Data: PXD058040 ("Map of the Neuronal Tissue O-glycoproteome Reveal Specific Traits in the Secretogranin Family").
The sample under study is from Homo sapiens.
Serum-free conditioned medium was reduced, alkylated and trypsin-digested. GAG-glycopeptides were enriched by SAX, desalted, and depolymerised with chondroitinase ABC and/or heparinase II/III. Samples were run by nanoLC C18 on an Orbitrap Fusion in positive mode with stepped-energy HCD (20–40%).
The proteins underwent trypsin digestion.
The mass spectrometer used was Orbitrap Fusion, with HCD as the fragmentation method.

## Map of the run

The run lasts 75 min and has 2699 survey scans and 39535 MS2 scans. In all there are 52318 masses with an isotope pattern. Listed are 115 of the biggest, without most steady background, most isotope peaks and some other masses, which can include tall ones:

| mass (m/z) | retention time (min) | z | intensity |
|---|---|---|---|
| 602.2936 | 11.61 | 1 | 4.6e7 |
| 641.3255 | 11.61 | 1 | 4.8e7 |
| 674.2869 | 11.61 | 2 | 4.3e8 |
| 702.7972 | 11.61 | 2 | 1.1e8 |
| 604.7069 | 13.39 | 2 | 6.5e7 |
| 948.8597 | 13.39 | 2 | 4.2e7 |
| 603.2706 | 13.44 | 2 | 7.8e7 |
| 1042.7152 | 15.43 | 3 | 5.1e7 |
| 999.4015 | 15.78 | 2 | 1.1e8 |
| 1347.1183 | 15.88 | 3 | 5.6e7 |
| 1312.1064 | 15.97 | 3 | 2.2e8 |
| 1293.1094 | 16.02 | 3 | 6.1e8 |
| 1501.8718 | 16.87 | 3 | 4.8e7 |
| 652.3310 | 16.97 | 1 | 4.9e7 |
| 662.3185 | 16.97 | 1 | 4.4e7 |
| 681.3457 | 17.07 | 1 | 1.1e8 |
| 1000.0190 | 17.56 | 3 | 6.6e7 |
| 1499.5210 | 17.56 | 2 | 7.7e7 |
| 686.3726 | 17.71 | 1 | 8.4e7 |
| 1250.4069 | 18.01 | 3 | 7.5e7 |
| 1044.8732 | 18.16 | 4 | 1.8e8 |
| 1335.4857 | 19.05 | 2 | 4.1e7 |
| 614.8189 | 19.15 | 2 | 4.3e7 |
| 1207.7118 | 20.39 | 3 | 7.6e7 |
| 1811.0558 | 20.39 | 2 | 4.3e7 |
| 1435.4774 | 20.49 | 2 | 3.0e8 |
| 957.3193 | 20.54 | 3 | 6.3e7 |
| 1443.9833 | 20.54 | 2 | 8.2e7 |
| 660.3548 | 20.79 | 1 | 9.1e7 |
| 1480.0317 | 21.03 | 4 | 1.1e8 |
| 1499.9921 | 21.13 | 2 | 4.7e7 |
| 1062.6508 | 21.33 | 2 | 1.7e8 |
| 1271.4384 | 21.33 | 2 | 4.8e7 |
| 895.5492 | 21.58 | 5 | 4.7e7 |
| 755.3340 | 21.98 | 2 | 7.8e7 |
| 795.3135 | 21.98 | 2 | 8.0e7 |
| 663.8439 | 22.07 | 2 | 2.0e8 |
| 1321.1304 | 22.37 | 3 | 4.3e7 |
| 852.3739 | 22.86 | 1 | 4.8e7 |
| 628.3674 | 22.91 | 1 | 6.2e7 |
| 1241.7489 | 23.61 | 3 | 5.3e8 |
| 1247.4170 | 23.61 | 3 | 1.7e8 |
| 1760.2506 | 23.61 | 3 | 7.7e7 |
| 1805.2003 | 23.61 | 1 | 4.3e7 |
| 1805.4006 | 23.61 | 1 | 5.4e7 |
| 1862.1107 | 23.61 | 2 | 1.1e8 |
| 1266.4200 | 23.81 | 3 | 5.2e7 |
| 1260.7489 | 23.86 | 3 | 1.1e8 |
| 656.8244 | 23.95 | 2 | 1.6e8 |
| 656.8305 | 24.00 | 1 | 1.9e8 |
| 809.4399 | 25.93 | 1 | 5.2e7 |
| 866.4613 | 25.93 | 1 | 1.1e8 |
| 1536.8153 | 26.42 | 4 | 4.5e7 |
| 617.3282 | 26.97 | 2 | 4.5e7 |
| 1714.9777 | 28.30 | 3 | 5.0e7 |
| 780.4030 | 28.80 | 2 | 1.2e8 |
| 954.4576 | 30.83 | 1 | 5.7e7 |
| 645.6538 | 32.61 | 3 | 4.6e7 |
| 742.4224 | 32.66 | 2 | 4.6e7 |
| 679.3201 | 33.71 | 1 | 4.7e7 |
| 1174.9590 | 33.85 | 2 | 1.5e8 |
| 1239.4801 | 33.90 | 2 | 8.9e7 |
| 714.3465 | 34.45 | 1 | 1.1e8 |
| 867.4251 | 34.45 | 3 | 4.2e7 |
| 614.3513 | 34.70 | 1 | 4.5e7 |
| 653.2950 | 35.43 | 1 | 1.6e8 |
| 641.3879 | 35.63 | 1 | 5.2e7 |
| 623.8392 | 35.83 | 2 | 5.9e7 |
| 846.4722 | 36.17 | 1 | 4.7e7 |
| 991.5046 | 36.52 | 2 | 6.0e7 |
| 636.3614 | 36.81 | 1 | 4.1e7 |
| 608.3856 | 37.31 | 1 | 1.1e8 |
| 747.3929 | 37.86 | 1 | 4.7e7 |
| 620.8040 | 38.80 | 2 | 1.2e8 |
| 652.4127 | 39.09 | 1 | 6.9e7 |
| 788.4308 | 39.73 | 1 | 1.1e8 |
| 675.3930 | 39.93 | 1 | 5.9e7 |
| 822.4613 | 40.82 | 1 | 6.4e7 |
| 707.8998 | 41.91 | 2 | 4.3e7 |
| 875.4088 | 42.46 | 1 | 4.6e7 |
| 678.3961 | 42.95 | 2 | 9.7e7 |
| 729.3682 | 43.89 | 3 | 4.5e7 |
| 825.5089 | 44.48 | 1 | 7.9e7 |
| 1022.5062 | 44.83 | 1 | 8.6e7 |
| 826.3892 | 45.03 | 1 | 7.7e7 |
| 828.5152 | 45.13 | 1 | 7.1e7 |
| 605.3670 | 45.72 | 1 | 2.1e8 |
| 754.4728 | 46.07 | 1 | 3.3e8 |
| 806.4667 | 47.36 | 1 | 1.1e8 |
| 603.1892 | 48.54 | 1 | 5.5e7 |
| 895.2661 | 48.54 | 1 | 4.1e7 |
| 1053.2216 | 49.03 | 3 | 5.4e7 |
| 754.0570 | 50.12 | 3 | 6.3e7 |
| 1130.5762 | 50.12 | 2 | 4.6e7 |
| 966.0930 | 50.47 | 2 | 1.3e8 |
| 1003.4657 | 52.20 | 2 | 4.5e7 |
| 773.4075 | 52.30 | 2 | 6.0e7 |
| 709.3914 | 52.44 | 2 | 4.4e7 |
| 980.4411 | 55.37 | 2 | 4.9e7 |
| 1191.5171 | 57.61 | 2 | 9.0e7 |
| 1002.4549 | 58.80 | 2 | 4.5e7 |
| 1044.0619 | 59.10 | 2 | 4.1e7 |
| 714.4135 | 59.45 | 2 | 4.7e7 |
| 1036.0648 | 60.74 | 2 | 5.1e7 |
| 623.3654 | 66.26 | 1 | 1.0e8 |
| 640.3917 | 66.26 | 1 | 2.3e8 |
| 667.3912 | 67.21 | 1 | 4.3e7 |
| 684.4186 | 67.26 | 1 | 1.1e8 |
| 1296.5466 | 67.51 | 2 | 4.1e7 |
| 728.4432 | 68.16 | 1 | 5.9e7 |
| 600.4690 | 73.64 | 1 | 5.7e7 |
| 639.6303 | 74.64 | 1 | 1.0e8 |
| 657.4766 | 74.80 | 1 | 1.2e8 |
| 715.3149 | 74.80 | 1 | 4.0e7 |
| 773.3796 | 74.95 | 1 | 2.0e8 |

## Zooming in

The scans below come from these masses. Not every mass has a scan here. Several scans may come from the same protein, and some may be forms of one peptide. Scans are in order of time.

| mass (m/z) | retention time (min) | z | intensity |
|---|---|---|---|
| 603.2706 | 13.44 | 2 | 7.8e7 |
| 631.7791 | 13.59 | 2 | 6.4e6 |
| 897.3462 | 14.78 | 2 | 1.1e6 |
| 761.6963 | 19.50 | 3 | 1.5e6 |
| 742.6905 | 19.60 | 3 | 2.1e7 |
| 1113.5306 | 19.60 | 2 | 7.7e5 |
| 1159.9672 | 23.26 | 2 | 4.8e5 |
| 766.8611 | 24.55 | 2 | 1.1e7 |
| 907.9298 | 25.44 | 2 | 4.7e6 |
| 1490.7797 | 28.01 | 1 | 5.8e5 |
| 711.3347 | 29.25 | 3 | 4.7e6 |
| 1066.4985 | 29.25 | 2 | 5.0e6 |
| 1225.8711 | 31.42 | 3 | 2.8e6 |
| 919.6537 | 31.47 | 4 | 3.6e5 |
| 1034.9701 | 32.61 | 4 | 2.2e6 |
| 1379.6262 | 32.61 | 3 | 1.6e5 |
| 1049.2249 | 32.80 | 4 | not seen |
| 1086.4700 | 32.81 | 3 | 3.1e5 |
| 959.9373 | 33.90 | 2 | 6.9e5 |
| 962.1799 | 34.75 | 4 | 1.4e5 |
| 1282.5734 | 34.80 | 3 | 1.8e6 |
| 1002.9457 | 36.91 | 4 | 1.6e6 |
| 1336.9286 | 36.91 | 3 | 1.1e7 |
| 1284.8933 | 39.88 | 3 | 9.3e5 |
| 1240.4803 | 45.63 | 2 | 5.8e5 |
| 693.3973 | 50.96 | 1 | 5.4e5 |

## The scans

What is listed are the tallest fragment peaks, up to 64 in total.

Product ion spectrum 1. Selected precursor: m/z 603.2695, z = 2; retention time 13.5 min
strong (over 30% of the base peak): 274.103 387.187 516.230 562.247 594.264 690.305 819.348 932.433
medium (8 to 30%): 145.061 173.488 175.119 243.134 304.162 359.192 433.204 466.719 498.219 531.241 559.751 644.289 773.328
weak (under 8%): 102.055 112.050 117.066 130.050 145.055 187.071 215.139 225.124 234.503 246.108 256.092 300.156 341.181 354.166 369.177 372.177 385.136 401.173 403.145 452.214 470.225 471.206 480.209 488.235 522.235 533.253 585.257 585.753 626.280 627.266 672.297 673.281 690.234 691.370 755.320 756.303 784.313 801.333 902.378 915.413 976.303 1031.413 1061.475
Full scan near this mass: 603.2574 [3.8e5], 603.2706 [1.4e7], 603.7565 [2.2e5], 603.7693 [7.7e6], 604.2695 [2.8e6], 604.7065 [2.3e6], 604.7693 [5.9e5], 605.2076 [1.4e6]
First choice: SGELEQEEER [confident]
From: Chromogranin-A (CHGA, P10645)
Annotation: 102.055 E immonium, 117.066 a2+, 145.061 b2+, 175.119 y1+, 187.071 int GE, 215.139 int EL-CO, 225.124 int EL-H2O, 243.134 int EL, 246.108 a3+, 256.092 b3-H2O+, 274.103 b3+, 300.156 int GEL, 304.162 y2+, 354.166 int ELE-H2O, 359.192 a4+, 369.177 b4-H2O+, 372.177 int ELE, 387.187 b4+, 401.173 y6-H2O++, 433.204 y3+, 466.719 y7++, 488.235 a5+, 498.219 b5-H2O+, 516.230 b5+, 522.235 y8-H2O++, 531.241 y8++, 559.751 y9++, 562.247 y4+, 594.264 parent-H2O++, 626.280 b6-H2O+, 627.266 b6-NH3+, 644.289 b6+, 672.297 y5-H2O+, 673.281 y5-NH3+, 690.305 y5+, 755.320 b7-H2O+, 756.303 b7-NH3+, 773.328 b7+, 801.333 y6-H2O+, 819.348 y6+, 902.378 b8+, 915.413 y7-NH3+, 932.433 y7+, 1031.413 b9+, 1061.475 y8+

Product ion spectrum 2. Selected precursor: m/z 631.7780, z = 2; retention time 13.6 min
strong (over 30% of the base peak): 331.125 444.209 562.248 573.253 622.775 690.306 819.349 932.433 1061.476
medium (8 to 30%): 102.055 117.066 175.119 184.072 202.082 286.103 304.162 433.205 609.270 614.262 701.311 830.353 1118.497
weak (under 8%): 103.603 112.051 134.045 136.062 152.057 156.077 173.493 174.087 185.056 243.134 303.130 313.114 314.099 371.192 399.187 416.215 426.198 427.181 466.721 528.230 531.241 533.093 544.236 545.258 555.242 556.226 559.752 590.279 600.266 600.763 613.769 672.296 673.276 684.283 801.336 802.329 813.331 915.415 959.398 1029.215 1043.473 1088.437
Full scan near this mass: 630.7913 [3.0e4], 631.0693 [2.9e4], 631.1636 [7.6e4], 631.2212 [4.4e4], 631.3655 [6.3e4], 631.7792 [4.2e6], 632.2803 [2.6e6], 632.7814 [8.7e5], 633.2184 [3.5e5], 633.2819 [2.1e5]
Compared with scan 1, the neutral mass is about 57.02 Da heavier. Recurring here: that scan's y4+, y5+, y6+, y7+, y7++, y8+, y8++ and y9++. Moved by the same mass: that scan's b2+ to 202.082, b3+ to 331.125, b4+ to 444.209, b5+ to 573.253, b6+ to 701.311.
First choice: (+57.02)-SGELEQEEER [leaning]
From: Chromogranin-A (CHGA, P10645), if the peptide is right
Annotation: 102.055 E immonium, 117.066 a1+, 174.087 a2+, 175.119 y1+, 184.072 b2-H2O+, 202.082 b2+, 243.134 int EL, 303.130 a3+, 304.162 y2+, 313.114 b3-H2O+, 331.125 b3+, 371.192 int LEQ, 416.215 a4+, 426.198 b4-H2O+, 433.205 y3+, 444.209 b4+, 466.721 y7++, 531.241 y8++, 544.236 y4-H2O+, 545.258 a5+, 555.242 b5-H2O+, 559.752 y9++, 562.248 y4+, 573.253 b5+, 622.775 parent-H2O++, 672.296 y5-H2O+, 673.276 y5-NH3+, 684.283 b6-NH3+, 690.306 y5+, 701.311 b6+, 801.336 y6-H2O+, 802.329 y6-NH3+, 813.331 b7-NH3+, 819.349 y6+, 830.353 b7+, 915.415 y7-NH3+, 932.433 y7+, 959.398 b8+, 1043.473 y8-H2O+, 1061.476 y8+, 1088.437 b9+, 1118.497 y9+

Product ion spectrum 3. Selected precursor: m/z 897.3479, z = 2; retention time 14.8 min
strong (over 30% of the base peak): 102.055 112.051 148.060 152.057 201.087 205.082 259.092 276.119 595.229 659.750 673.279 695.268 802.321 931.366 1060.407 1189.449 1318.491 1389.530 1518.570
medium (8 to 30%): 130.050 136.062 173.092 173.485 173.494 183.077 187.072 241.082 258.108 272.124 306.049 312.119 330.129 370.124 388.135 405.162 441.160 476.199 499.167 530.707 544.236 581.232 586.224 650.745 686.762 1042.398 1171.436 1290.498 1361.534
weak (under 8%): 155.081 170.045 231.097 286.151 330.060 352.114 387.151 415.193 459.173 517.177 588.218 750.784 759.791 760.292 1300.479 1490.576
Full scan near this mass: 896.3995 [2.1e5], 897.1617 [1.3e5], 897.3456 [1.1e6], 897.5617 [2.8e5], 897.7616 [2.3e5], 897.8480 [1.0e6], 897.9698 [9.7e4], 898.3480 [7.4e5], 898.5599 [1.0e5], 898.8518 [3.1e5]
First choice: REEEEEEEEEAEAGE [confident]
From: Chromogranin-A (CHGA, P10645)
Annotation: 102.055 E immonium, 130.050 y1-H2O+, 148.060 y1+, 173.092 int EA-CO, 183.077 int EA-H2O, 187.072 y2-H2O+, 201.087 int EA, 205.082 y2+, 231.097 int EE-CO, 241.082 int EE-H2O, 258.108 y3-H2O+, 259.092 int EE, 272.124 int AEA, 276.119 y3+, 286.151 b2+, 312.119 int EEA-H2O, 330.129 int EEA, 370.124 int EEE-H2O, 387.151 y4-H2O+, 388.135 int EEE, 405.162 y4+, 415.193 b3+, 459.173 int EEEA, 476.199 y5+, 517.177 int EEEE, 530.707 b8++, 544.236 b4+, 586.224 b9-H2O++, 595.229 b9++, 650.745 b10-H2O++, 659.750 b10++, 673.279 b5+, 686.762 b11-NH3++, 695.268 b11++, 750.784 b12-H2O++, 759.791 b12++, 760.292 b12++ M+1, 802.321 b6+, 931.366 b7+, 1042.398 b8-H2O+, 1060.407 b8+, 1171.436 b9-H2O+, 1189.449 b9+, 1290.498 a10+, 1300.479 b10-H2O+, 1318.491 b10+, 1361.534 a11+, 1389.530 b11+, 1490.576 a12+, 1518.570 b12+

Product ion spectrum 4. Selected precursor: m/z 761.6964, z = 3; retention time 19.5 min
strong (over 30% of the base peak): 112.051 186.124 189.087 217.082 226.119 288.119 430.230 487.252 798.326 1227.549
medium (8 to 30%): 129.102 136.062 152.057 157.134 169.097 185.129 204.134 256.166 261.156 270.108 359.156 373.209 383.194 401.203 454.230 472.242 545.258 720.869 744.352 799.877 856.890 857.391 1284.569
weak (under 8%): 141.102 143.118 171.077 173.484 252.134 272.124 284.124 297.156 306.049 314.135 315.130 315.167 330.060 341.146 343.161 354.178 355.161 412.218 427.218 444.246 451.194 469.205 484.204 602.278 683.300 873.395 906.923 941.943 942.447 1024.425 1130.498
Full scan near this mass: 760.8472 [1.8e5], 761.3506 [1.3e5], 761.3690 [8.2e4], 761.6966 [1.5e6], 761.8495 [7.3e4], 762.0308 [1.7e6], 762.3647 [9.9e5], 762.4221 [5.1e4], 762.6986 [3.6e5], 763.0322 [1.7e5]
First choice: SEALAVDGAGK(+57.02)PGAEEAQDPEGK [tentative]; else SEALAVD(+57.02)GAGKPGAEEAQDPEGK [doubtful]
From: Chromogranin-A (CHGA, P10645), if the peptide is right
Annotation (top candidate): 129.102 y1-H2O+, 157.134 int AL-CO, 185.129 int AL, 186.124 y2-H2O+, 189.087 a2+, 204.134 y2+, 217.082 b2+, 226.119 int PGA, 256.166 int ALA, 270.108 b3-H2O+, 272.124 int VDG, 284.124 int PEG, 288.119 b3+, 315.130 int AQD, 315.167 y3-H2O+, 341.146 int QDP, 343.161 int AVDG, 355.161 int PGAE, 373.209 a4+, 383.194 b4-H2O+, 401.203 b4+, 412.218 y4-H2O+, 430.230 y4+, 444.246 a5+, 454.230 b5-H2O+, 472.242 b5+, 484.204 int PGAEE, 545.258 y5+, 744.352 y7+, 856.890 y17++, 857.391 y17++ M+1, 873.395 y8+, 941.943 y19++, 942.447 y19++ M+1, 1130.498 y11+, 1227.549 y12+

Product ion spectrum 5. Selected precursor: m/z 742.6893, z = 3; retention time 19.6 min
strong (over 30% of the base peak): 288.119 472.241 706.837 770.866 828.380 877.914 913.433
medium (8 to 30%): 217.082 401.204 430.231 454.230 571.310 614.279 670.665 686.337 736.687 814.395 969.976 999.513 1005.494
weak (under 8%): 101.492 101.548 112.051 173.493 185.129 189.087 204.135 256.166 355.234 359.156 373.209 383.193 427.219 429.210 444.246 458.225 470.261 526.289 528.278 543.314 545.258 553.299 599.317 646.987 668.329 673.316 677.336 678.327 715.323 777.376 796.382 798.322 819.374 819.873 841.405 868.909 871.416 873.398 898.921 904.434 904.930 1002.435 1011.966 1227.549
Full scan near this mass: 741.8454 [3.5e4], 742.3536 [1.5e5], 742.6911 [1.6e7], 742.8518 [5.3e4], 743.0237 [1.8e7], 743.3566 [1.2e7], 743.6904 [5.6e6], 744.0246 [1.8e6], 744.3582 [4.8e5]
First choice: SEALAVDGAGKPGAEEAQDPEGK [confident]
From: Chromogranin-A (CHGA, P10645)
Annotation: 185.129 int AL, 189.087 a2+, 204.135 y2+, 217.082 b2+, 256.166 int ALA, 288.119 b3+, 355.234 int ALAV, 373.209 a4+, 383.193 b4-H2O+, 401.204 b4+, 430.231 y4+, 444.246 a5+, 454.230 b5-H2O+, 472.241 b5+, 543.314 a6+, 545.258 y5+, 553.299 b6-H2O+, 571.310 b6+, 614.279 y12++, 646.987 y20+++, 668.329 b7-H2O+, 670.665 y21+++, 673.316 y6+, 677.336 b15++, 678.327 y13++, 686.337 b7+, 706.837 y14++, 736.687 parent-H2O+++, 770.866 y16++, 777.376 b17++, 796.382 b9-H2O+, 814.395 b9+, 819.374 y17-H2O++, 819.873 y17-NH3++, 828.380 y17++, 841.405 b18++, 868.909 y18-H2O++, 871.416 b10+, 873.398 y8+, 877.914 y18++, 898.921 b19++, 904.434 y19-H2O++, 904.930 y19-H2O++ M+1, 913.433 y19++, 969.976 y20++, 999.513 b11+, 1002.435 y9+, 1005.494 y21++, 1011.966 b21++, 1227.549 y12+

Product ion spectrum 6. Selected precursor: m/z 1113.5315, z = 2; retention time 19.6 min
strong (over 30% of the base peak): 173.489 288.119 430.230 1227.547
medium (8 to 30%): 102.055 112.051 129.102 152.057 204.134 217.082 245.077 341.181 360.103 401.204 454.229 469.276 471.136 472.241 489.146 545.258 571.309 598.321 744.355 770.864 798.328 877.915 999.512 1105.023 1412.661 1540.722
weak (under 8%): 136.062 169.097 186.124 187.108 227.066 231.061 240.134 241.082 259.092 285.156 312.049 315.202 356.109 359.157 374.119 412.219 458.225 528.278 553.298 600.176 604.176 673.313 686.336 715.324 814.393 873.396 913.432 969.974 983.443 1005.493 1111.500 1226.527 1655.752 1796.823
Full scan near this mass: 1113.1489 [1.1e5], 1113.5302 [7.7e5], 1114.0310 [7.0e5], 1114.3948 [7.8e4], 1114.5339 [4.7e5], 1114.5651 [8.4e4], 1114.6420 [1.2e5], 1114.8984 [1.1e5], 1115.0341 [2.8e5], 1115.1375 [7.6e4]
Same neutral mass as scan 5, at another charge and at about the same time. Recurring here: scan 5's y6+, y8+, y12+, y16++, y18++, y19++, y20++ and y21++.
First choice: SEALAVDGAGKPGAEEAQDPEGK [confident]
From: Chromogranin-A (CHGA, P10645)
Annotation: 102.055 E immonium, 129.102 y1-H2O+, 186.124 y2-H2O+, 187.108 y2-NH3+, 204.134 y2+, 217.082 b2+, 241.082 int EE-H2O, 259.092 int EE, 288.119 b3+, 401.204 b4+, 412.219 y4-H2O+, 430.230 y4+, 454.229 b5-H2O+, 472.241 b5+, 545.258 y5+, 553.298 b6-H2O+, 571.309 b6+, 673.313 y6+, 686.336 b7+, 744.355 y7+, 770.864 y16++, 814.393 b9+, 873.396 y8+, 877.915 y18++, 913.432 y19++, 969.974 y20++, 999.512 b11+, 1005.493 y21++, 1105.023 parent-NH3++, 1227.547 y12+, 1412.661 y14+, 1540.722 y16+, 1655.752 y17+, 1796.823 b19+

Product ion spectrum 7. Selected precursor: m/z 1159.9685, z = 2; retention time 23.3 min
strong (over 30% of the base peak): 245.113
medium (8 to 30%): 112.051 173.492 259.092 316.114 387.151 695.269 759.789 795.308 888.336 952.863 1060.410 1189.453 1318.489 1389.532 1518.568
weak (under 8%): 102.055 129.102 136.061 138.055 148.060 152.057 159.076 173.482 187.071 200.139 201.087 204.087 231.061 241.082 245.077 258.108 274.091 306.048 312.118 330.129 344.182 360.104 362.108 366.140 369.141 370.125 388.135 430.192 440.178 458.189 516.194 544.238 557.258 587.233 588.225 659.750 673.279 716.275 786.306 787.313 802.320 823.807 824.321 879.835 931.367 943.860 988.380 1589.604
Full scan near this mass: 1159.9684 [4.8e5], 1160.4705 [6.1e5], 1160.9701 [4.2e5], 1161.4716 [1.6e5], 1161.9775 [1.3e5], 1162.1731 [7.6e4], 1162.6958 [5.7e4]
Relative to scan 3, the neutral mass is about 525.24 Da heavier. Recurring here: that scan's b9+, b10+, b10++, b11+, b11++, b12+, b12++ and y1+.
First choice: REEEEEEEEEAEAGEEAVPE [confident]
From: Chromogranin-A (CHGA, P10645)
Annotation: 102.055 E immonium, 148.060 y1+, 159.076 int GE-CO, 187.071 int GE, 201.087 int EA, 241.082 int EE-H2O, 245.113 y2+, 258.108 int EAG, 259.092 int EE, 312.118 int EEA-H2O, 316.114 int GEE, 330.129 int EEA, 344.182 y3+, 370.125 int EEE-H2O, 387.151 int EAGE, 388.135 int EEE, 544.238 b4+, 659.750 b10++, 673.279 b5+, 695.269 b11++, 759.789 b12++, 786.306 b13-H2O++, 795.308 b13++, 802.320 b6+, 823.807 b14++, 879.835 b15-NH3++, 888.336 b15++, 931.367 b7+, 943.860 b16-H2O++, 952.863 b16++, 988.380 b17++, 1060.410 b8+, 1189.453 b9+, 1318.489 b10+, 1389.532 b11+, 1518.568 b12+, 1589.604 b13+

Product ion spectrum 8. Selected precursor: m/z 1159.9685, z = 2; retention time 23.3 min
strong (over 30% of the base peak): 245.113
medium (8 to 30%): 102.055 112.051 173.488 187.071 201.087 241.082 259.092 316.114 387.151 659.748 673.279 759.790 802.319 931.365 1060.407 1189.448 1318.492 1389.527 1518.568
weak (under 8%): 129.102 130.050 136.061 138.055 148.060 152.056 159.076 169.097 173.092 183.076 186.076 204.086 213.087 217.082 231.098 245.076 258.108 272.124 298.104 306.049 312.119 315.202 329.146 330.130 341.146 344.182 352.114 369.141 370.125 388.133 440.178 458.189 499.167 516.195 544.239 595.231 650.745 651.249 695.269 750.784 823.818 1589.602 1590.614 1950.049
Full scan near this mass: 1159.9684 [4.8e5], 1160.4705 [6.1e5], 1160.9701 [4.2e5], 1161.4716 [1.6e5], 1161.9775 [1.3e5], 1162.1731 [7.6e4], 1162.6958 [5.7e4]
The same precursor as scan 7 and at about the same time. The peaks in common include scan 7's b11++, b12+, b12++, b13+, b14++, y1+, y2+ and y3+.
First choice: REEEEEEEEEAEAGEEAVPE [confident]
From: Chromogranin-A (CHGA, P10645)
Annotation: 102.055 E immonium, 130.050 y1-H2O+, 148.060 y1+, 159.076 int GE-CO, 173.092 int EA-CO, 183.076 int EA-H2O, 187.071 int GE, 201.087 int EA, 231.098 int EE-CO, 241.082 int EE-H2O, 245.113 y2+, 258.108 int EAG, 259.092 int EE, 272.124 int AEA, 298.104 int GEE-H2O, 312.119 int EEA-H2O, 316.114 int GEE, 329.146 int AEAG, 330.130 int EEA, 344.182 y3+, 370.125 int EEE-H2O, 387.151 int EAGE, 388.133 int EEE, 544.239 b4+, 650.745 b10-H2O++, 651.249 b10-H2O++ M+1, 659.748 b10++, 673.279 b5+, 695.269 b11++, 750.784 b12-H2O++, 759.790 b12++, 802.319 b6+, 823.818 b14++, 931.365 b7+, 1060.407 b8+, 1189.448 b9+, 1318.492 b10+, 1389.527 b11+, 1518.568 b12+, 1589.602 b13+, 1590.614 b13+ M+1

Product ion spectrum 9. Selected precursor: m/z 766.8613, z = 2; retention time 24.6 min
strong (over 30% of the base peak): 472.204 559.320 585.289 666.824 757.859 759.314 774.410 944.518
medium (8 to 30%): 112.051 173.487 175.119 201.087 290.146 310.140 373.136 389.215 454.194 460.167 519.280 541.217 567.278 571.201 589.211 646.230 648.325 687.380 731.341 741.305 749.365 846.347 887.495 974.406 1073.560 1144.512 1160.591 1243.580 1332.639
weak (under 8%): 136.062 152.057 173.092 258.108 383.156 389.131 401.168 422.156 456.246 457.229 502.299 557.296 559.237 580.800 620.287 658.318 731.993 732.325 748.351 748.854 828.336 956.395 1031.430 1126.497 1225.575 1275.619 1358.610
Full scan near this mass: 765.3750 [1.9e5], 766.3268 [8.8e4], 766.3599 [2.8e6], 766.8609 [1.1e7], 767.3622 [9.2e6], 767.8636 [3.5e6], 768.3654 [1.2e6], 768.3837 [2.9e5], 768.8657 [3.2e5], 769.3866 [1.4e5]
First choice: AEGDSEGLSQGLVDR [confident]
From: Chromogranin-A (CHGA, P10645)
Annotation: 173.092 a2+, 175.119 y1+, 201.087 b2+, 258.108 b3+, 290.146 y2+, 373.136 b4+, 389.131 int EGDS, 389.215 y3+, 460.167 b5+, 502.299 y4+, 559.320 y5+, 571.201 b6-H2O+, 580.800 y11++, 589.211 b6+, 646.230 b7+, 666.824 y13++, 687.380 y6+, 731.341 y14++, 741.305 b8-H2O+, 757.859 parent-H2O++, 759.314 b8+, 774.410 y7+, 828.336 b9-H2O+, 846.347 b9+, 887.495 y8+, 944.518 y9+, 956.395 b10-H2O+, 974.406 b10+, 1031.430 b11+, 1073.560 y10+, 1126.497 b12-H2O+, 1144.512 b12+, 1160.591 y11+, 1225.575 b13-H2O+, 1243.580 b13+, 1275.619 y12+, 1332.639 y13+, 1358.610 b14+

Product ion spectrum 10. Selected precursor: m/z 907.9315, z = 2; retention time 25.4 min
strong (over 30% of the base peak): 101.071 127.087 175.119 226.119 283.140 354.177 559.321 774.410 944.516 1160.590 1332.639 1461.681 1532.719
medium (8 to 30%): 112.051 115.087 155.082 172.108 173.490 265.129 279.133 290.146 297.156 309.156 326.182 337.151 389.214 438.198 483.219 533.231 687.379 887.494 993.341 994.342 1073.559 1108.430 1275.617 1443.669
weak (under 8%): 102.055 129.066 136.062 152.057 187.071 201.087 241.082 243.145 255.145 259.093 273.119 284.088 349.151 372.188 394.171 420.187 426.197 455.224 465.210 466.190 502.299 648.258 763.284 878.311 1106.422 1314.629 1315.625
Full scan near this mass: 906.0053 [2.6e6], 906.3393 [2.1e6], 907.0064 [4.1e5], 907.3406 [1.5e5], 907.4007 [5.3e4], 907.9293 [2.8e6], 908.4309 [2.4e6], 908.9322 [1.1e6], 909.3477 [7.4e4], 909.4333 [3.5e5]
Compared with scan 9, the neutral mass is about 282.14 Da heavier. Shared peaks include scan 9's y6+, y7+, y8+, y9+, y10+, y11+, y12+ and y13+. Moved by the same mass: scan 9's b2+ to 483.219 (b5+ here).
First choice: GPQAEGDSEGLSQGLVDR [confident]
From: Chromogranin-A (CHGA, P10645)
Annotation: 101.071 Q immonium, 102.055 E immonium, 127.087 a2+, 155.082 b2+, 175.119 y1+, 187.071 int EG, 201.087 int AE, 226.119 int PQ, 255.145 a3+, 265.129 b3-H2O+, 273.119 y2-NH3+, 283.140 b3+, 290.146 y2+, 297.156 int PQA, 326.182 a4+, 337.151 b4-NH3+, 354.177 b4+, 372.188 y3-NH3+, 389.214 y3+, 426.197 int PQAE, 455.224 a5+, 465.210 b5-H2O+, 466.190 b5-NH3+, 483.219 b5+, 502.299 y4+, 559.321 y5+, 687.379 y6+, 774.410 y7+, 887.494 y8+, 944.516 y9+, 1073.559 y10+, 1160.590 y11+, 1275.617 y12+, 1314.629 y13-H2O+, 1315.625 y13-H2O+ M+1, 1332.639 y13+, 1443.669 y14-H2O+, 1461.681 y14+, 1532.719 y15+

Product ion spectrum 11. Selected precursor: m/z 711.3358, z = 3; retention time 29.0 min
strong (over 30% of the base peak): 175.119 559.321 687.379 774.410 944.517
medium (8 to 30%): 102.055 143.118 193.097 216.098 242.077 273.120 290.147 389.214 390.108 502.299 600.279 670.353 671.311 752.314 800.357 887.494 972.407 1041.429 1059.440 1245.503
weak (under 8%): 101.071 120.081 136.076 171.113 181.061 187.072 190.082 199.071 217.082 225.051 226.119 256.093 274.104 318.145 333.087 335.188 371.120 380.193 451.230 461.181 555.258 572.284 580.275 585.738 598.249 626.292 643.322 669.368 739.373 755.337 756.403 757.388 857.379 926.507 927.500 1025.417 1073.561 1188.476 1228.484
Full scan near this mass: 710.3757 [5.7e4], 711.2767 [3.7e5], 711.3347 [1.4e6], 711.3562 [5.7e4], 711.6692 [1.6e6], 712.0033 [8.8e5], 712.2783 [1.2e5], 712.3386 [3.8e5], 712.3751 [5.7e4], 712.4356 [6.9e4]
Relative to scan 10, this peptide measures about 317.14 Da heavier. Shared peaks include scan 10's y3+, y4+, y5+, y6+, y7+, y8+, y9+ and y10+. Shifted by that mass: scan 10's b3+ to 600.279 (b5+ here), b4+ to 671.311 (b6+ here), b5+ to 800.357 (b7+ here).
First choice: (+57.02)-YPGPQAEGDSEGLSQGLVDR [leaning]
From: Chromogranin-A (CHGA, P10645), if the peptide is right
Annotation: 101.071 Q immonium, 102.055 E immonium, 136.076 Y immonium, 143.118 int GL-CO, 171.113 int GL, 175.119 y1+, 187.072 int EG, 193.097 a1+, 199.071 int SE-H2O, 216.098 int SQ, 217.082 int SE, 226.119 int PQ, 256.093 int SEG-H2O, 273.120 y2-NH3+, 274.104 int SEG, 290.147 y2+, 318.145 b2+, 335.188 y6-H2O++, 380.193 int PGPQ, 389.214 y3+, 451.230 int PGPQA, 502.299 y4+, 559.321 y5+, 572.284 y11-NH3++, 580.275 int PGPQAE, 598.249 int PQAEGD, 600.279 b5+, 643.322 a6+, 669.368 y6-H2O+, 670.353 y6-NH3+, 671.311 b6+, 687.379 y6+, 756.403 y7-H2O+, 757.388 y7-NH3+, 774.410 y7+, 800.357 b7+, 857.379 b8+, 887.494 y8+, 926.507 y9-H2O+, 944.517 y9+, 972.407 b9+, 1041.429 b10-H2O+, 1059.440 b10+, 1073.561 y10+, 1188.476 b11+, 1228.484 b12-NH3+, 1245.503 b12+

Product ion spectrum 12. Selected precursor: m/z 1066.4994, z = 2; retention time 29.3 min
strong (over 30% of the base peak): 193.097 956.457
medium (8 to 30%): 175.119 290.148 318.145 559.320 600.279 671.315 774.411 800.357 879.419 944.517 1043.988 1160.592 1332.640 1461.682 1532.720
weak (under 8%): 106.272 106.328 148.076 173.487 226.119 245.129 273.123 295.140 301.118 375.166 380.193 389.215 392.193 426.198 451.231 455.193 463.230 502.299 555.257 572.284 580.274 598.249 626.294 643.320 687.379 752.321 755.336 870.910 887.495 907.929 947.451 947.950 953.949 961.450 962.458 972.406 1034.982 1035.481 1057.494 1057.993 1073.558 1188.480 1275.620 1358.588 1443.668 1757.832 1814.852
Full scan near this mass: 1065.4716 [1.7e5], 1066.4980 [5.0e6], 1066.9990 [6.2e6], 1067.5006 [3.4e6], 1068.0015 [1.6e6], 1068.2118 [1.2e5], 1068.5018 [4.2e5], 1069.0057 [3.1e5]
Relative to scan 10, this peptide measures about 317.14 Da heavier. Recurring here: scan 10's y8+, y9+, y10+, y11+, y12+, y13+, y14+ and y15+. Moved by the same mass: that scan's b3+ to 600.279 (b5+ here), b4+ to 671.315 (b6+ here), b5+ to 800.357 (b7+ here).
First choice: (+57.02)-YPGPQAEGDSEGLSQGLVDR [leaning]
From: Chromogranin-A (CHGA, P10645), if the peptide is right
Annotation: 175.119 y1+, 193.097 a1+, 226.119 int PQ, 273.123 y2-NH3+, 290.148 y2+, 318.145 b2+, 375.166 b3+, 380.193 int PGPQ, 389.215 y3+, 426.198 int PQAE, 451.231 int PGPQA, 502.299 y4+, 559.320 y5+, 572.284 y11-NH3++, 580.274 int PGPQAE, 598.249 int PQAEGD, 600.279 b5+, 643.320 a6+, 671.315 b6+, 687.379 y6+, 774.411 y7+, 800.357 b7+, 870.910 y17-NH3++, 879.419 y17++, 887.495 y8+, 907.929 y18++, 944.517 y9+, 947.451 y19-H2O++, 947.950 y19-NH3++, 956.457 y19++, 972.406 b9+, 1057.494 parent-H2O++, 1057.993 parent-NH3++, 1073.558 y10+, 1160.592 y11+, 1188.480 b11+, 1275.620 y12+, 1332.640 y13+, 1358.588 b13+, 1443.668 y14-H2O+, 1461.682 y14+, 1532.720 y15+, 1757.832 y17+, 1814.852 y18+

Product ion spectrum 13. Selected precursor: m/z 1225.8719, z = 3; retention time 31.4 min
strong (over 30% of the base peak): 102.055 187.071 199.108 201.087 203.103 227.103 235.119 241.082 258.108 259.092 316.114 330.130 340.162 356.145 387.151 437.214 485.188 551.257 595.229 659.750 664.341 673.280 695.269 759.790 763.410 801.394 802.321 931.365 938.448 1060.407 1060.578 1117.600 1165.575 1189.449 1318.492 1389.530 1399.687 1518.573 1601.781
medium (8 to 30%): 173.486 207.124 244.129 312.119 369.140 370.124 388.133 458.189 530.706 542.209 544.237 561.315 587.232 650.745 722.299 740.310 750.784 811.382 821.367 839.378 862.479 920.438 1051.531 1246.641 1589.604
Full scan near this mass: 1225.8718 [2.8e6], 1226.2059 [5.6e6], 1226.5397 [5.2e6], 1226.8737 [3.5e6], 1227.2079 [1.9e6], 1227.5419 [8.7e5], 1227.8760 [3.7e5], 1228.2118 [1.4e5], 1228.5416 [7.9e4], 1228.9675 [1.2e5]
Against scan 7, this peptide measures about 1356.67 Da heavier. The peaks in common include scan 7's b9+, b10+, b10++, b11+, b11++, b12+, b12++ and b13+. Shifted by that mass: scan 7's y2+ to 1601.781 (y15+ here).
First choice: REEEEEEEEEAEAGEEAVPEEEGPTVVLNPHPS [confident]
From: Chromogranin-A (CHGA, P10645)
Annotation: 102.055 E immonium, 187.071 int GE, 199.108 int PT, 201.087 int EA, 203.103 y2+, 207.124 int PH-CO, 227.103 int PE, 235.119 int PH, 241.082 int EE-H2O, 258.108 int EAG, 259.092 int EE, 312.119 int EEA-H2O, 316.114 int GEE, 330.130 int EEA, 340.162 y3+, 356.145 int PEE, 370.124 int EEE-H2O, 387.151 int EAGE, 388.133 int EEE, 437.214 y4+, 485.188 int PEEE, 530.706 b8++, 542.209 int PEEEG, 544.237 b4+, 551.257 y5+, 595.229 b9++, 650.745 b10-H2O++, 659.750 b10++, 664.341 y6+, 673.280 b5+, 695.269 b11++, 750.784 b12-H2O++, 759.790 b12++, 763.410 y7+, 801.394 y15++, 802.321 b6+, 862.479 y8+, 931.365 b7+, 1060.407 b8+, 1060.578 y10+, 1117.600 y11+, 1189.449 b9+, 1246.641 y12+, 1318.492 b10+, 1389.530 b11+, 1518.573 b12+, 1589.604 b13+, 1601.781 y15+

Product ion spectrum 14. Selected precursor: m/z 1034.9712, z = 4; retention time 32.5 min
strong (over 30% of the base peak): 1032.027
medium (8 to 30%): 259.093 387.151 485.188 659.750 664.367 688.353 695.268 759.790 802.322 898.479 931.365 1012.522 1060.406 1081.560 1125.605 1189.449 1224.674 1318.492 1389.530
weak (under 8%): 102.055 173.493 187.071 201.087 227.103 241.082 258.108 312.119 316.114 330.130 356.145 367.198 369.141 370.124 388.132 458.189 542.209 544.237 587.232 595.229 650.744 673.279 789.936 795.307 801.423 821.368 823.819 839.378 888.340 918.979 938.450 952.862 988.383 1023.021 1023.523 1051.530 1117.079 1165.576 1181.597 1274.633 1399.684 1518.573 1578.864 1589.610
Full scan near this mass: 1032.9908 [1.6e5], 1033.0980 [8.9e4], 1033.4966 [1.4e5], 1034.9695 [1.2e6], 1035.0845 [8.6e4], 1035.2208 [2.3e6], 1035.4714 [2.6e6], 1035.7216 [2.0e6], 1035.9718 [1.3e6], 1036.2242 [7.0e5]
Compared with scan 13, the neutral mass is about 461.26 Da heavier. The peaks in common include scan 13's b9++, b10+, b10++, b11+, b11++, b12+, b12++ and b13+. Moved by the same mass: scan 13's y2+ to 664.367 (y6+ here), y3+ to 801.423 (y7+ here), y4+ to 898.479 (y8+ here), y5+ to 1012.522 (y9+ here), y6+ to 1125.605 (y10+ here).
First choice: REEEEEEEEEAEAGEEAVPEEEGPTVVLNPHPSLGYK [confident]
From: Chromogranin-A (CHGA, P10645)
Annotation: 102.055 E immonium, 187.071 int GE, 201.087 int EA, 227.103 int PE, 241.082 int EE-H2O, 258.108 int EAG, 259.093 int EE, 312.119 int EEA-H2O, 316.114 int GEE, 330.130 int EEA, 356.145 int PEE, 367.198 y3+, 387.151 int EAGE, 485.188 int PEEE, 542.209 int PEEEG, 544.237 b4+, 595.229 b9++, 650.744 b10-H2O++, 659.750 b10++, 664.367 y6+, 673.279 b5+, 688.353 y19+++, 695.268 b11++, 759.790 b12++, 789.936 y15++, 795.307 b13++, 801.423 y7+, 802.322 b6+, 823.819 b14++, 888.340 b15++, 898.479 y8+, 918.979 y17++, 931.365 b7+, 952.862 b16++, 988.383 b17++, 1012.522 y9+, 1023.021 y19-H2O++, 1023.523 y19-NH3++, 1032.027 y19++, 1060.406 b8+, 1081.560 y20++, 1117.079 y21++, 1125.605 y10+, 1181.597 y22++, 1189.449 b9+, 1224.674 y11+, 1274.633 y24++, 1318.492 b10+, 1389.530 b11+, 1518.573 b12+, 1578.864 y15+, 1589.610 b13+

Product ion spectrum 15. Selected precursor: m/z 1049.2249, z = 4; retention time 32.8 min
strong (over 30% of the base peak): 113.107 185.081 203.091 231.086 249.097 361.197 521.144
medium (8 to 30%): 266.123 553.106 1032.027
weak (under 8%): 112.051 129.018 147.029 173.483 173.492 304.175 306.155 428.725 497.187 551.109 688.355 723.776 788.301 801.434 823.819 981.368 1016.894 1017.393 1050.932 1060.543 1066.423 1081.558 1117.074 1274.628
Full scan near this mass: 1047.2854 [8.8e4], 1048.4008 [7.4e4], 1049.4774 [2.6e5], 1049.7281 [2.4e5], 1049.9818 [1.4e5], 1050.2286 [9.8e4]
First choice: unidentified

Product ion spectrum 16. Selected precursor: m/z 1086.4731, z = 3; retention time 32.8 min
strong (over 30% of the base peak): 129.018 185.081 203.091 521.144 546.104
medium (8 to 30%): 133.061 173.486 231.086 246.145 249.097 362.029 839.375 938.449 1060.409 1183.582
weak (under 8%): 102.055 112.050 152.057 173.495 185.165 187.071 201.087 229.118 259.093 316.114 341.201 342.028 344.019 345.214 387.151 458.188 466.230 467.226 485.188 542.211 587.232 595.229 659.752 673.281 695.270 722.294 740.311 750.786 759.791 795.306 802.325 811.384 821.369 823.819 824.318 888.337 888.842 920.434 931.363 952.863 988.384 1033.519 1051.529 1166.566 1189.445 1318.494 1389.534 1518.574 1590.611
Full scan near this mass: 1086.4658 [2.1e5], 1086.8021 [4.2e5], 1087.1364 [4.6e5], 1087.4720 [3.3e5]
Against scan 13, the neutral mass is about 418.20 Da lighter. Recurring here: that scan's b9+, b9++, b10+, b10++, b11+, b11++, b12+ and b12++. Moved by the same mass: that scan's y5+ to 133.061 (y1+ here), y6+ to 246.145 (y2+ here), y7+ to 345.214 (y3+ here), y15+ to 1183.582 (y11+ here).
First choice: REEEEEEEEEAEAGEEAVPEEEGPTVVLN [confident]
From: Chromogranin-A (CHGA, P10645)
Annotation: 102.055 E immonium, 133.061 y1+, 229.118 y2-NH3+, 246.145 y2+, 316.114 int GEE, 345.214 y3+, 387.151 int EAGE, 485.188 int PEEE, 542.211 int PEEEG, 595.229 b9++, 659.752 b10++, 673.281 b5+, 695.270 b11++, 750.786 b12-H2O++, 759.791 b12++, 795.306 b13++, 802.325 b6+, 823.819 b14++, 824.318 b14++ M+1, 888.337 b15++, 888.842 b15++ M+1, 931.363 b7+, 952.863 b16++, 988.384 b17++, 1060.409 b8+, 1166.566 y11-NH3+, 1183.582 y11+, 1189.445 b9+, 1318.494 b10+, 1389.534 b11+, 1518.574 b12+

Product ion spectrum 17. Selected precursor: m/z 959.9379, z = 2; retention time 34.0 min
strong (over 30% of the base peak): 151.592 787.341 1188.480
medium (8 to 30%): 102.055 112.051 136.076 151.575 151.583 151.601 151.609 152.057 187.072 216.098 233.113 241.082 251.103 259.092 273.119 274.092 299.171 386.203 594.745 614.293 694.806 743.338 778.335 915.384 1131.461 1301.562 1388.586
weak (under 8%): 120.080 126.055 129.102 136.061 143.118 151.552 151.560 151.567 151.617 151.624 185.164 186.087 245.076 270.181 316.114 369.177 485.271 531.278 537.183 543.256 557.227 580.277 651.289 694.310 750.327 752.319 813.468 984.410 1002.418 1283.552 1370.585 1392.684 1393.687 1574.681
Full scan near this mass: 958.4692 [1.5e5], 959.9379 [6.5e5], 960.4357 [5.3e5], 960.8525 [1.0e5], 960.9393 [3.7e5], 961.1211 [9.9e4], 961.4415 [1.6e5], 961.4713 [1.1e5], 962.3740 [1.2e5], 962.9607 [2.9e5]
First choice: YPGPQAEGDSEGLSQGLVD [fairly confident]
From: Chromogranin-A (CHGA, P10645)
Annotation: 102.055 E immonium, 136.076 Y immonium, 233.113 y2+, 270.181 int GLV, 273.119 int SQG, 299.171 int QGL, 386.203 int GLSQ, 531.278 y5+, 543.256 b5+, 580.277 int PGPQAE, 614.293 b6+, 743.338 b7+, 915.384 b9+, 984.410 b10-H2O+, 1002.418 b10+, 1131.461 b11+, 1188.480 b12+, 1283.552 b13-H2O+, 1301.562 b13+, 1370.585 b14-H2O+, 1388.586 b14+

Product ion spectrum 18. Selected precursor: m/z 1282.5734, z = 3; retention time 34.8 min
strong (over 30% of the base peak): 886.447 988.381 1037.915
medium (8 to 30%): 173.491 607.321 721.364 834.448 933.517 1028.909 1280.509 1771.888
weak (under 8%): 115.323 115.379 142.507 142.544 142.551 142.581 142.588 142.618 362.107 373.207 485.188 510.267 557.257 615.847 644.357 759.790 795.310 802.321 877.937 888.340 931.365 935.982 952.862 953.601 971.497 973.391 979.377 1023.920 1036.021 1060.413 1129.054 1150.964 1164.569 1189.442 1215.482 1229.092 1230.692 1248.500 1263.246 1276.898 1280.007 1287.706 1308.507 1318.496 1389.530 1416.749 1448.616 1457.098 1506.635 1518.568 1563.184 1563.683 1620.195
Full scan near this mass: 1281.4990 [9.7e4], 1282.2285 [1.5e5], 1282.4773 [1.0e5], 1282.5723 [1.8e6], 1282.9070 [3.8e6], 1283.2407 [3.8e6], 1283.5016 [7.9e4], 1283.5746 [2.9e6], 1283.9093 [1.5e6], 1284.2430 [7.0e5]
Compared with scan 13, this peptide measures about 170.10 Da heavier. Recurring here: that scan's b6+, b7+, b8+, b9+, b10+, b11+, b12+ and b12++. Moved by the same mass: that scan's y2+ to 373.207 (y4+ here), y3+ to 510.267 (y5+ here), y4+ to 607.321 (y6+ here), y5+ to 721.364 (y7+ here), y6+ to 834.448 (y8+ here).
First choice: REEEEEEEEEAEAGEEAVPEEEGPTVVLNPHPSLG [confident]
From: Chromogranin-A (CHGA, P10645)
Annotation: 373.207 y4+, 485.188 int PEEE, 510.267 y5+, 607.321 y6+, 615.847 y12++, 644.357 y13++, 721.364 y7+, 759.790 b12++, 795.310 b13++, 802.321 b6+, 834.448 y8+, 877.937 y17-NH3++, 886.447 y17++, 888.340 b15++, 931.365 b7+, 933.517 y9+, 935.982 y18++, 952.862 b16++, 971.497 y19++, 979.377 b17-H2O++, 988.381 b17++, 1028.909 b18-H2O++, 1036.021 y20++, 1037.915 b18++, 1060.413 b8+, 1129.054 y22++, 1150.964 b20++, 1164.569 y23++, 1189.442 b9+, 1215.482 b21++, 1229.092 y24++, 1230.692 y12+, 1276.898 parent-NH3+++, 1280.007 b22++, 1280.509 b22++ M+1, 1287.706 y13+, 1308.507 b23++, 1318.496 b10+, 1389.530 b11+, 1416.749 y14+, 1457.098 b26++, 1506.635 b27++, 1518.568 b12+, 1563.184 b28++, 1563.683 b28++ M+1, 1620.195 b29++, 1771.888 y17+

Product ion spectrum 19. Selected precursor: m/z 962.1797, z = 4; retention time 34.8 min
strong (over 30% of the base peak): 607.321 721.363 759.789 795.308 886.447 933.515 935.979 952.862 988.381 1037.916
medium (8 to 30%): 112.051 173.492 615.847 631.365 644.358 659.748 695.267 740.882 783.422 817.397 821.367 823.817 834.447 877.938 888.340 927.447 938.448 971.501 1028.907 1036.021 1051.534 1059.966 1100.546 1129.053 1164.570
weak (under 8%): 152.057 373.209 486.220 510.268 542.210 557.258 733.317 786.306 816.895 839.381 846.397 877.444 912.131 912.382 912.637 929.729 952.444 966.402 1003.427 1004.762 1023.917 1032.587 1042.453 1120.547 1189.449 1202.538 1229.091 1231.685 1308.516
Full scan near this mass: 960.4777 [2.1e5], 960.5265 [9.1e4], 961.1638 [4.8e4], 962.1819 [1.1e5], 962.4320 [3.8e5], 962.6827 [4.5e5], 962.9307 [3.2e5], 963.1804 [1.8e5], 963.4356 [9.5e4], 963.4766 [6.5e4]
The same neutral mass as scan 18, in a different charge state and at about the same time. Recurring here: scan 18's y13++, y17++, y18++, y19++, y20++, y22++, y23++ and y24++.
First choice: REEEEEEEEEAEAGEEAVPEEEGPTVVLNPHPSLG [confident]
From: Chromogranin-A (CHGA, P10645)
Annotation: 373.209 y4+, 510.268 y5+, 542.210 int PEEEG, 607.321 y6+, 615.847 y12++, 644.358 y13++, 659.748 b10++, 695.267 b11++, 721.363 y7+, 759.789 b12++, 786.306 b13-H2O++, 795.308 b13++, 823.817 b14++, 834.447 y8+, 877.444 y17-H2O++, 877.938 y17-NH3++, 886.447 y17++, 888.340 b15++, 933.515 y9+, 935.979 y18++, 952.862 b16++, 971.501 y19++, 988.381 b17++, 1028.907 b18-H2O++, 1032.587 y10+, 1036.021 y20++, 1037.916 b18++, 1100.546 y21++, 1120.547 y22-NH3++, 1129.053 y22++, 1164.570 y23++, 1189.449 b9+, 1229.091 y24++, 1308.516 b23++

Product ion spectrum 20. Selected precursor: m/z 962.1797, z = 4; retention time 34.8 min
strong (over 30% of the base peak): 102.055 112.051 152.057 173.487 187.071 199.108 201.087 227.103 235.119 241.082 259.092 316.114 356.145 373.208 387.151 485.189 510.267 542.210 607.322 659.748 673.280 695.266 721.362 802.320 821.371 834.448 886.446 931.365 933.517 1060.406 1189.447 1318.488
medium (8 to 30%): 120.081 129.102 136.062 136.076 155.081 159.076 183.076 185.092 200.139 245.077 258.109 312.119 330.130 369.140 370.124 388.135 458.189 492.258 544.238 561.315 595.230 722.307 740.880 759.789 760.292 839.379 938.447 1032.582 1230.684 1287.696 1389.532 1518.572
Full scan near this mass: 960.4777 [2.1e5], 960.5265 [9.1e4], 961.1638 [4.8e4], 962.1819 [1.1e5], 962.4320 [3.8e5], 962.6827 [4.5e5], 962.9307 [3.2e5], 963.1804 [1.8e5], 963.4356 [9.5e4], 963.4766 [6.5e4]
The same precursor as scan 19 and at about the same time. Recurring here: scan 19's y4+, y5+, y6+, y7+, y8+, y9+, y10+ and y17++.
First choice: REEEEEEEEEAEAGEEAVPEEEGPTVVLNPHPSLG [confident]
From: Chromogranin-A (CHGA, P10645)
Annotation: 102.055 E immonium, 155.081 int GP, 159.076 int GE-CO, 183.076 int EA-H2O, 185.092 int PS, 187.071 int GE, 199.108 int PT, 201.087 int EA, 227.103 int PE, 235.119 int PH, 241.082 int EE-H2O, 258.109 int EAG, 259.092 int EE, 312.119 int EEA-H2O, 316.114 int GEE, 330.130 int EEA, 356.145 int PEE, 370.124 int EEE-H2O, 373.208 y4+, 387.151 int EAGE, 388.135 int EEE, 485.189 int PEEE, 492.258 y5-H2O+, 510.267 y5+, 542.210 int PEEEG, 544.238 b4+, 595.230 b9++, 607.322 y6+, 659.748 b10++, 673.280 b5+, 695.266 b11++, 721.362 y7+, 759.789 b12++, 760.292 b12++ M+1, 802.320 b6+, 834.448 y8+, 886.446 y17++, 931.365 b7+, 933.517 y9+, 1032.582 y10+, 1060.406 b8+, 1189.447 b9+, 1230.684 y12+, 1287.696 y13+, 1318.488 b10+, 1389.532 b11+, 1518.572 b12+

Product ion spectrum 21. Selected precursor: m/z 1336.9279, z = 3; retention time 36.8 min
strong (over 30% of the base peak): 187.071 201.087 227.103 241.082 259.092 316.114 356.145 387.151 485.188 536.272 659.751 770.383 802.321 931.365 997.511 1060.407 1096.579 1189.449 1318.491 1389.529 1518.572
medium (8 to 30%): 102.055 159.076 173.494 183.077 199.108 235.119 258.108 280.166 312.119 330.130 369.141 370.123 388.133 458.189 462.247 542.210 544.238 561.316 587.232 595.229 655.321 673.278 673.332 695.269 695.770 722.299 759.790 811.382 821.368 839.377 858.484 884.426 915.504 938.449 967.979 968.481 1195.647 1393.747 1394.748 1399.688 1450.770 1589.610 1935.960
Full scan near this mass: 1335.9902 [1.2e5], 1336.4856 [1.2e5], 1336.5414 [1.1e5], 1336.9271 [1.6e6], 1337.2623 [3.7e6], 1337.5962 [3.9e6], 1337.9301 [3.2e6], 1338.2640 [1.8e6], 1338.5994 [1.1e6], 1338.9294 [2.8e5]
Relative to scan 14, the neutral mass is about 128.09 Da lighter. The peaks in common include that scan's b9++, b10+, b10++, b11+, b11++, b12+, b12++ and b13+. Shifted by that mass: that scan's y6+ to 536.272 (y5+ here), y7+ to 673.332 (y6+ here), y8+ to 770.383 (y7+ here), y9+ to 884.426 (y8+ here), y10+ to 997.511 (y9+ here).
First choice: REEEEEEEEEAEAGEEAVPEEEGPTVVLNPHPSLGY [confident]
From: Chromogranin-A (CHGA, P10645)
Annotation: 102.055 E immonium, 159.076 int GE-CO, 183.077 int EA-H2O, 187.071 int GE, 199.108 int PT, 201.087 int EA, 227.103 int PE, 235.119 int PH, 241.082 int EE-H2O, 258.108 int EAG, 259.092 int EE, 312.119 int EEA-H2O, 316.114 int GEE, 330.130 int EEA, 356.145 int PEE, 370.123 int EEE-H2O, 387.151 int EAGE, 388.133 int EEE, 462.247 int LNPH, 485.188 int PEEE, 536.272 y5+, 542.210 int PEEEG, 544.238 b4+, 595.229 b9++, 655.321 y6-H2O+, 659.751 b10++, 673.278 b5+, 673.332 y6+, 695.269 b11++, 695.770 b11++ M+1, 759.790 b12++, 770.383 y7+, 802.321 b6+, 884.426 y8+, 931.365 b7+, 967.979 y18++, 968.481 y18++ M+1, 997.511 y9+, 1060.407 b8+, 1096.579 y10+, 1189.449 b9+, 1195.647 y11+, 1318.491 b10+, 1389.529 b11+, 1393.747 y13+, 1394.748 y13+ M+1, 1450.770 y14+, 1518.572 b12+, 1589.610 b13+

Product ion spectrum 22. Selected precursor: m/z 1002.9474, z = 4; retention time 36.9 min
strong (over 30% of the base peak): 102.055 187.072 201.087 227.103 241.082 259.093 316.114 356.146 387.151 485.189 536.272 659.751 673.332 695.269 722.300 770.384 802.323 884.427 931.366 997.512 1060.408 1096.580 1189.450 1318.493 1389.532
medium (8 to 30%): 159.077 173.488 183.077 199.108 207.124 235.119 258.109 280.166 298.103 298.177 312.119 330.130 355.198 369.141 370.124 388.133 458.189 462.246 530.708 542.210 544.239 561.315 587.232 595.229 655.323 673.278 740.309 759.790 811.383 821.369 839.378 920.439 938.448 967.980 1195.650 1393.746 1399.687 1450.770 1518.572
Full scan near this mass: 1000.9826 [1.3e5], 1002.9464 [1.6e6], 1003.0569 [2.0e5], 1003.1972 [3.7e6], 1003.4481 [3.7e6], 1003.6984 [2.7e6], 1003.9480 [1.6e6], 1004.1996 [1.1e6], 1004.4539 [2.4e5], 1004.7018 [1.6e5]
Same neutral mass as scan 21, in a different charge state and at about the same time. The peaks in common include that scan's y7+, y8+, y9+, y10+, y11+, y13+, y14+ and y18++.
First choice: REEEEEEEEEAEAGEEAVPEEEGPTVVLNPHPSLGY [confident]
From: Chromogranin-A (CHGA, P10645)
Annotation: 102.055 E immonium, 159.077 int GE-CO, 183.077 int EA-H2O, 187.072 int GE, 199.108 int PT, 201.087 int EA, 207.124 int PH-CO, 227.103 int PE, 235.119 int PH, 241.082 int EE-H2O, 258.109 int EAG, 259.093 int EE, 280.166 int PTV-H2O, 298.103 int GEE-H2O, 298.177 int PTV, 312.119 int EEA-H2O, 316.114 int GEE, 330.130 int EEA, 355.198 int GPTV, 356.146 int PEE, 370.124 int EEE-H2O, 387.151 int EAGE, 388.133 int EEE, 462.246 int LNPH, 485.189 int PEEE, 530.708 b8++, 536.272 y5+, 542.210 int PEEEG, 544.239 b4+, 595.229 b9++, 655.323 y6-H2O+, 659.751 b10++, 673.278 b5+, 673.332 y6+, 695.269 b11++, 759.790 b12++, 770.384 y7+, 802.323 b6+, 884.427 y8+, 931.366 b7+, 967.980 y18++, 997.512 y9+, 1060.408 b8+, 1096.580 y10+, 1189.450 b9+, 1195.650 y11+, 1318.493 b10+, 1389.532 b11+, 1393.746 y13+, 1450.770 y14+, 1518.572 b12+

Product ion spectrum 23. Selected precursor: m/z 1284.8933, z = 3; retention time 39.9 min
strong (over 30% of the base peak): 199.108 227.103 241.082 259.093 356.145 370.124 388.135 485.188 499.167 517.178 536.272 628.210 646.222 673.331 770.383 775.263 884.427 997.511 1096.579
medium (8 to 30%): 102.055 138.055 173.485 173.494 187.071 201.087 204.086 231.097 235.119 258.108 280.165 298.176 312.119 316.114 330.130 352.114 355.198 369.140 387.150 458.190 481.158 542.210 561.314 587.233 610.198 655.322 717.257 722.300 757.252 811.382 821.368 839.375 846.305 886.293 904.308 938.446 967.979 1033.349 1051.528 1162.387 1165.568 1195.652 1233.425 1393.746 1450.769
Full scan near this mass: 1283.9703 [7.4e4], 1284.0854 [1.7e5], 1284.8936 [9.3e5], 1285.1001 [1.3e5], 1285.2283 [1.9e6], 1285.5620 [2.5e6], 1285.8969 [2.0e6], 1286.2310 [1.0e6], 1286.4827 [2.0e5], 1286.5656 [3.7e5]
Against scan 22, this peptide measures about 156.10 Da lighter. Shared peaks include scan 22's y7+, y8+, y9+, y10+, y11+, y13+, y14+ and y18++. Shifted by that mass: that scan's b4+ to 388.135 (b3+ here), b5+ to 517.178 (b4+ here), b6+ to 646.222 (b5+ here), b7+ to 775.263 (b6+ here), b8+ to 904.308 (b7+ here).
First choice: EEEEEEEEEAEAGEEAVPEEEGPTVVLNPHPSLGY [confident]
From: Chromogranin-A (CHGA, P10645)
Annotation: 102.055 a1+, 187.071 int GE, 199.108 int PT, 201.087 int EA, 227.103 int PE, 231.097 a2+, 235.119 int PH, 241.082 b2-H2O+, 258.108 int EAG, 259.093 b2+, 280.165 int PTV-H2O, 298.176 int PTV, 312.119 int EEA-H2O, 316.114 int GEE, 330.130 int EEA, 355.198 int GPTV, 356.145 int PEE, 370.124 b3-H2O+, 387.150 int EAGE, 388.135 b3+, 485.188 int PEEE, 499.167 b4-H2O+, 517.178 b4+, 536.272 y5+, 542.210 int PEEEG, 628.210 b5-H2O+, 646.222 b5+, 655.322 y6-H2O+, 673.331 y6+, 757.252 b6-H2O+, 770.383 y7+, 775.263 b6+, 884.427 y8+, 886.293 b7-H2O+, 904.308 b7+, 967.979 y18++, 997.511 y9+, 1033.349 b8+, 1096.579 y10+, 1162.387 b9+, 1195.652 y11+, 1233.425 b10+, 1393.746 y13+, 1450.769 y14+

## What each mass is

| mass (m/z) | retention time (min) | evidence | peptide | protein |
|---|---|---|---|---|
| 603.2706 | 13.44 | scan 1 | SGELEQEEER | CHGA |
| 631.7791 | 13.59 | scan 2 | (+57.02)-SGELEQEEER (uncertain) | CHGA, if the peptide is right |
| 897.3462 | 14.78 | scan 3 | REEEEEEEEEAEAGE | CHGA |
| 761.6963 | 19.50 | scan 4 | SEALAVDGAGK(+57.02)PGAEEAQDPEGK (uncertain) | CHGA, if the peptide is right |
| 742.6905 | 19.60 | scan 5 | SEALAVDGAGKPGAEEAQDPEGK | CHGA |
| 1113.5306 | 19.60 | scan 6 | SEALAVDGAGKPGAEEAQDPEGK | CHGA |
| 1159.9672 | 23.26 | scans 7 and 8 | REEEEEEEEEAEAGEEAVPE | CHGA |
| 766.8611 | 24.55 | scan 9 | AEGDSEGLSQGLVDR | CHGA |
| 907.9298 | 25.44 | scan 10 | GPQAEGDSEGLSQGLVDR | CHGA |
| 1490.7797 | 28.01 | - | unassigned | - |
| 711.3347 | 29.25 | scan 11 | (+57.02)-YPGPQAEGDSEGLSQGLVDR (uncertain) | CHGA, if the peptide is right |
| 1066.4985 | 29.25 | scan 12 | (+57.02)-YPGPQAEGDSEGLSQGLVDR (uncertain) | CHGA, if the peptide is right |
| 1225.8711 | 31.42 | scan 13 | REEEEEEEEEAEAGEEAVPEEEGPTVVLNPHPS | CHGA |
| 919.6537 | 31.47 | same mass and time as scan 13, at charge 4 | REEEEEEEEEAEAGEEAVPEEEGPTVVLNPHPS | CHGA |
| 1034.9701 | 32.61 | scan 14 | REEEEEEEEEAEAGEEAVPEEEGPTVVLNPHPSLGYK | CHGA |
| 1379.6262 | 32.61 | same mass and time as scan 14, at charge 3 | REEEEEEEEEAEAGEEAVPEEEGPTVVLNPHPSLGYK | CHGA |
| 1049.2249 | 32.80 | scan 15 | unassigned | - |
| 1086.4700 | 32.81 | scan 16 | REEEEEEEEEAEAGEEAVPEEEGPTVVLN | CHGA |
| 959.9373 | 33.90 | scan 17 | YPGPQAEGDSEGLSQGLVD | CHGA |
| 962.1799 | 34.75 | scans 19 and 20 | REEEEEEEEEAEAGEEAVPEEEGPTVVLNPHPSLG | CHGA |
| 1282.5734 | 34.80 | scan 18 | REEEEEEEEEAEAGEEAVPEEEGPTVVLNPHPSLG | CHGA |
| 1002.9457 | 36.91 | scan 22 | REEEEEEEEEAEAGEEAVPEEEGPTVVLNPHPSLGY | CHGA |
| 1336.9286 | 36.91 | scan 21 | REEEEEEEEEAEAGEEAVPEEEGPTVVLNPHPSLGY | CHGA |
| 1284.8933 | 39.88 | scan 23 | EEEEEEEEEAEAGEEAVPEEEGPTVVLNPHPSLGY | CHGA |
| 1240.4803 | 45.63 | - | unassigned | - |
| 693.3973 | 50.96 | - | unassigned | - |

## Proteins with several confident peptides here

- Scans 1, 3, 5, 6, 7, 8, 9, 10, 13, 14, 16, 17, 18, 19, 20, 21, 22 and 23: 13 peptides of Chromogranin-A (CHGA, P10645). These scans cover residues 194-213, 227-263, 272-294 and 322-331 of its 457 residues. Scans 2, 4, 11 and 12 may belong here too.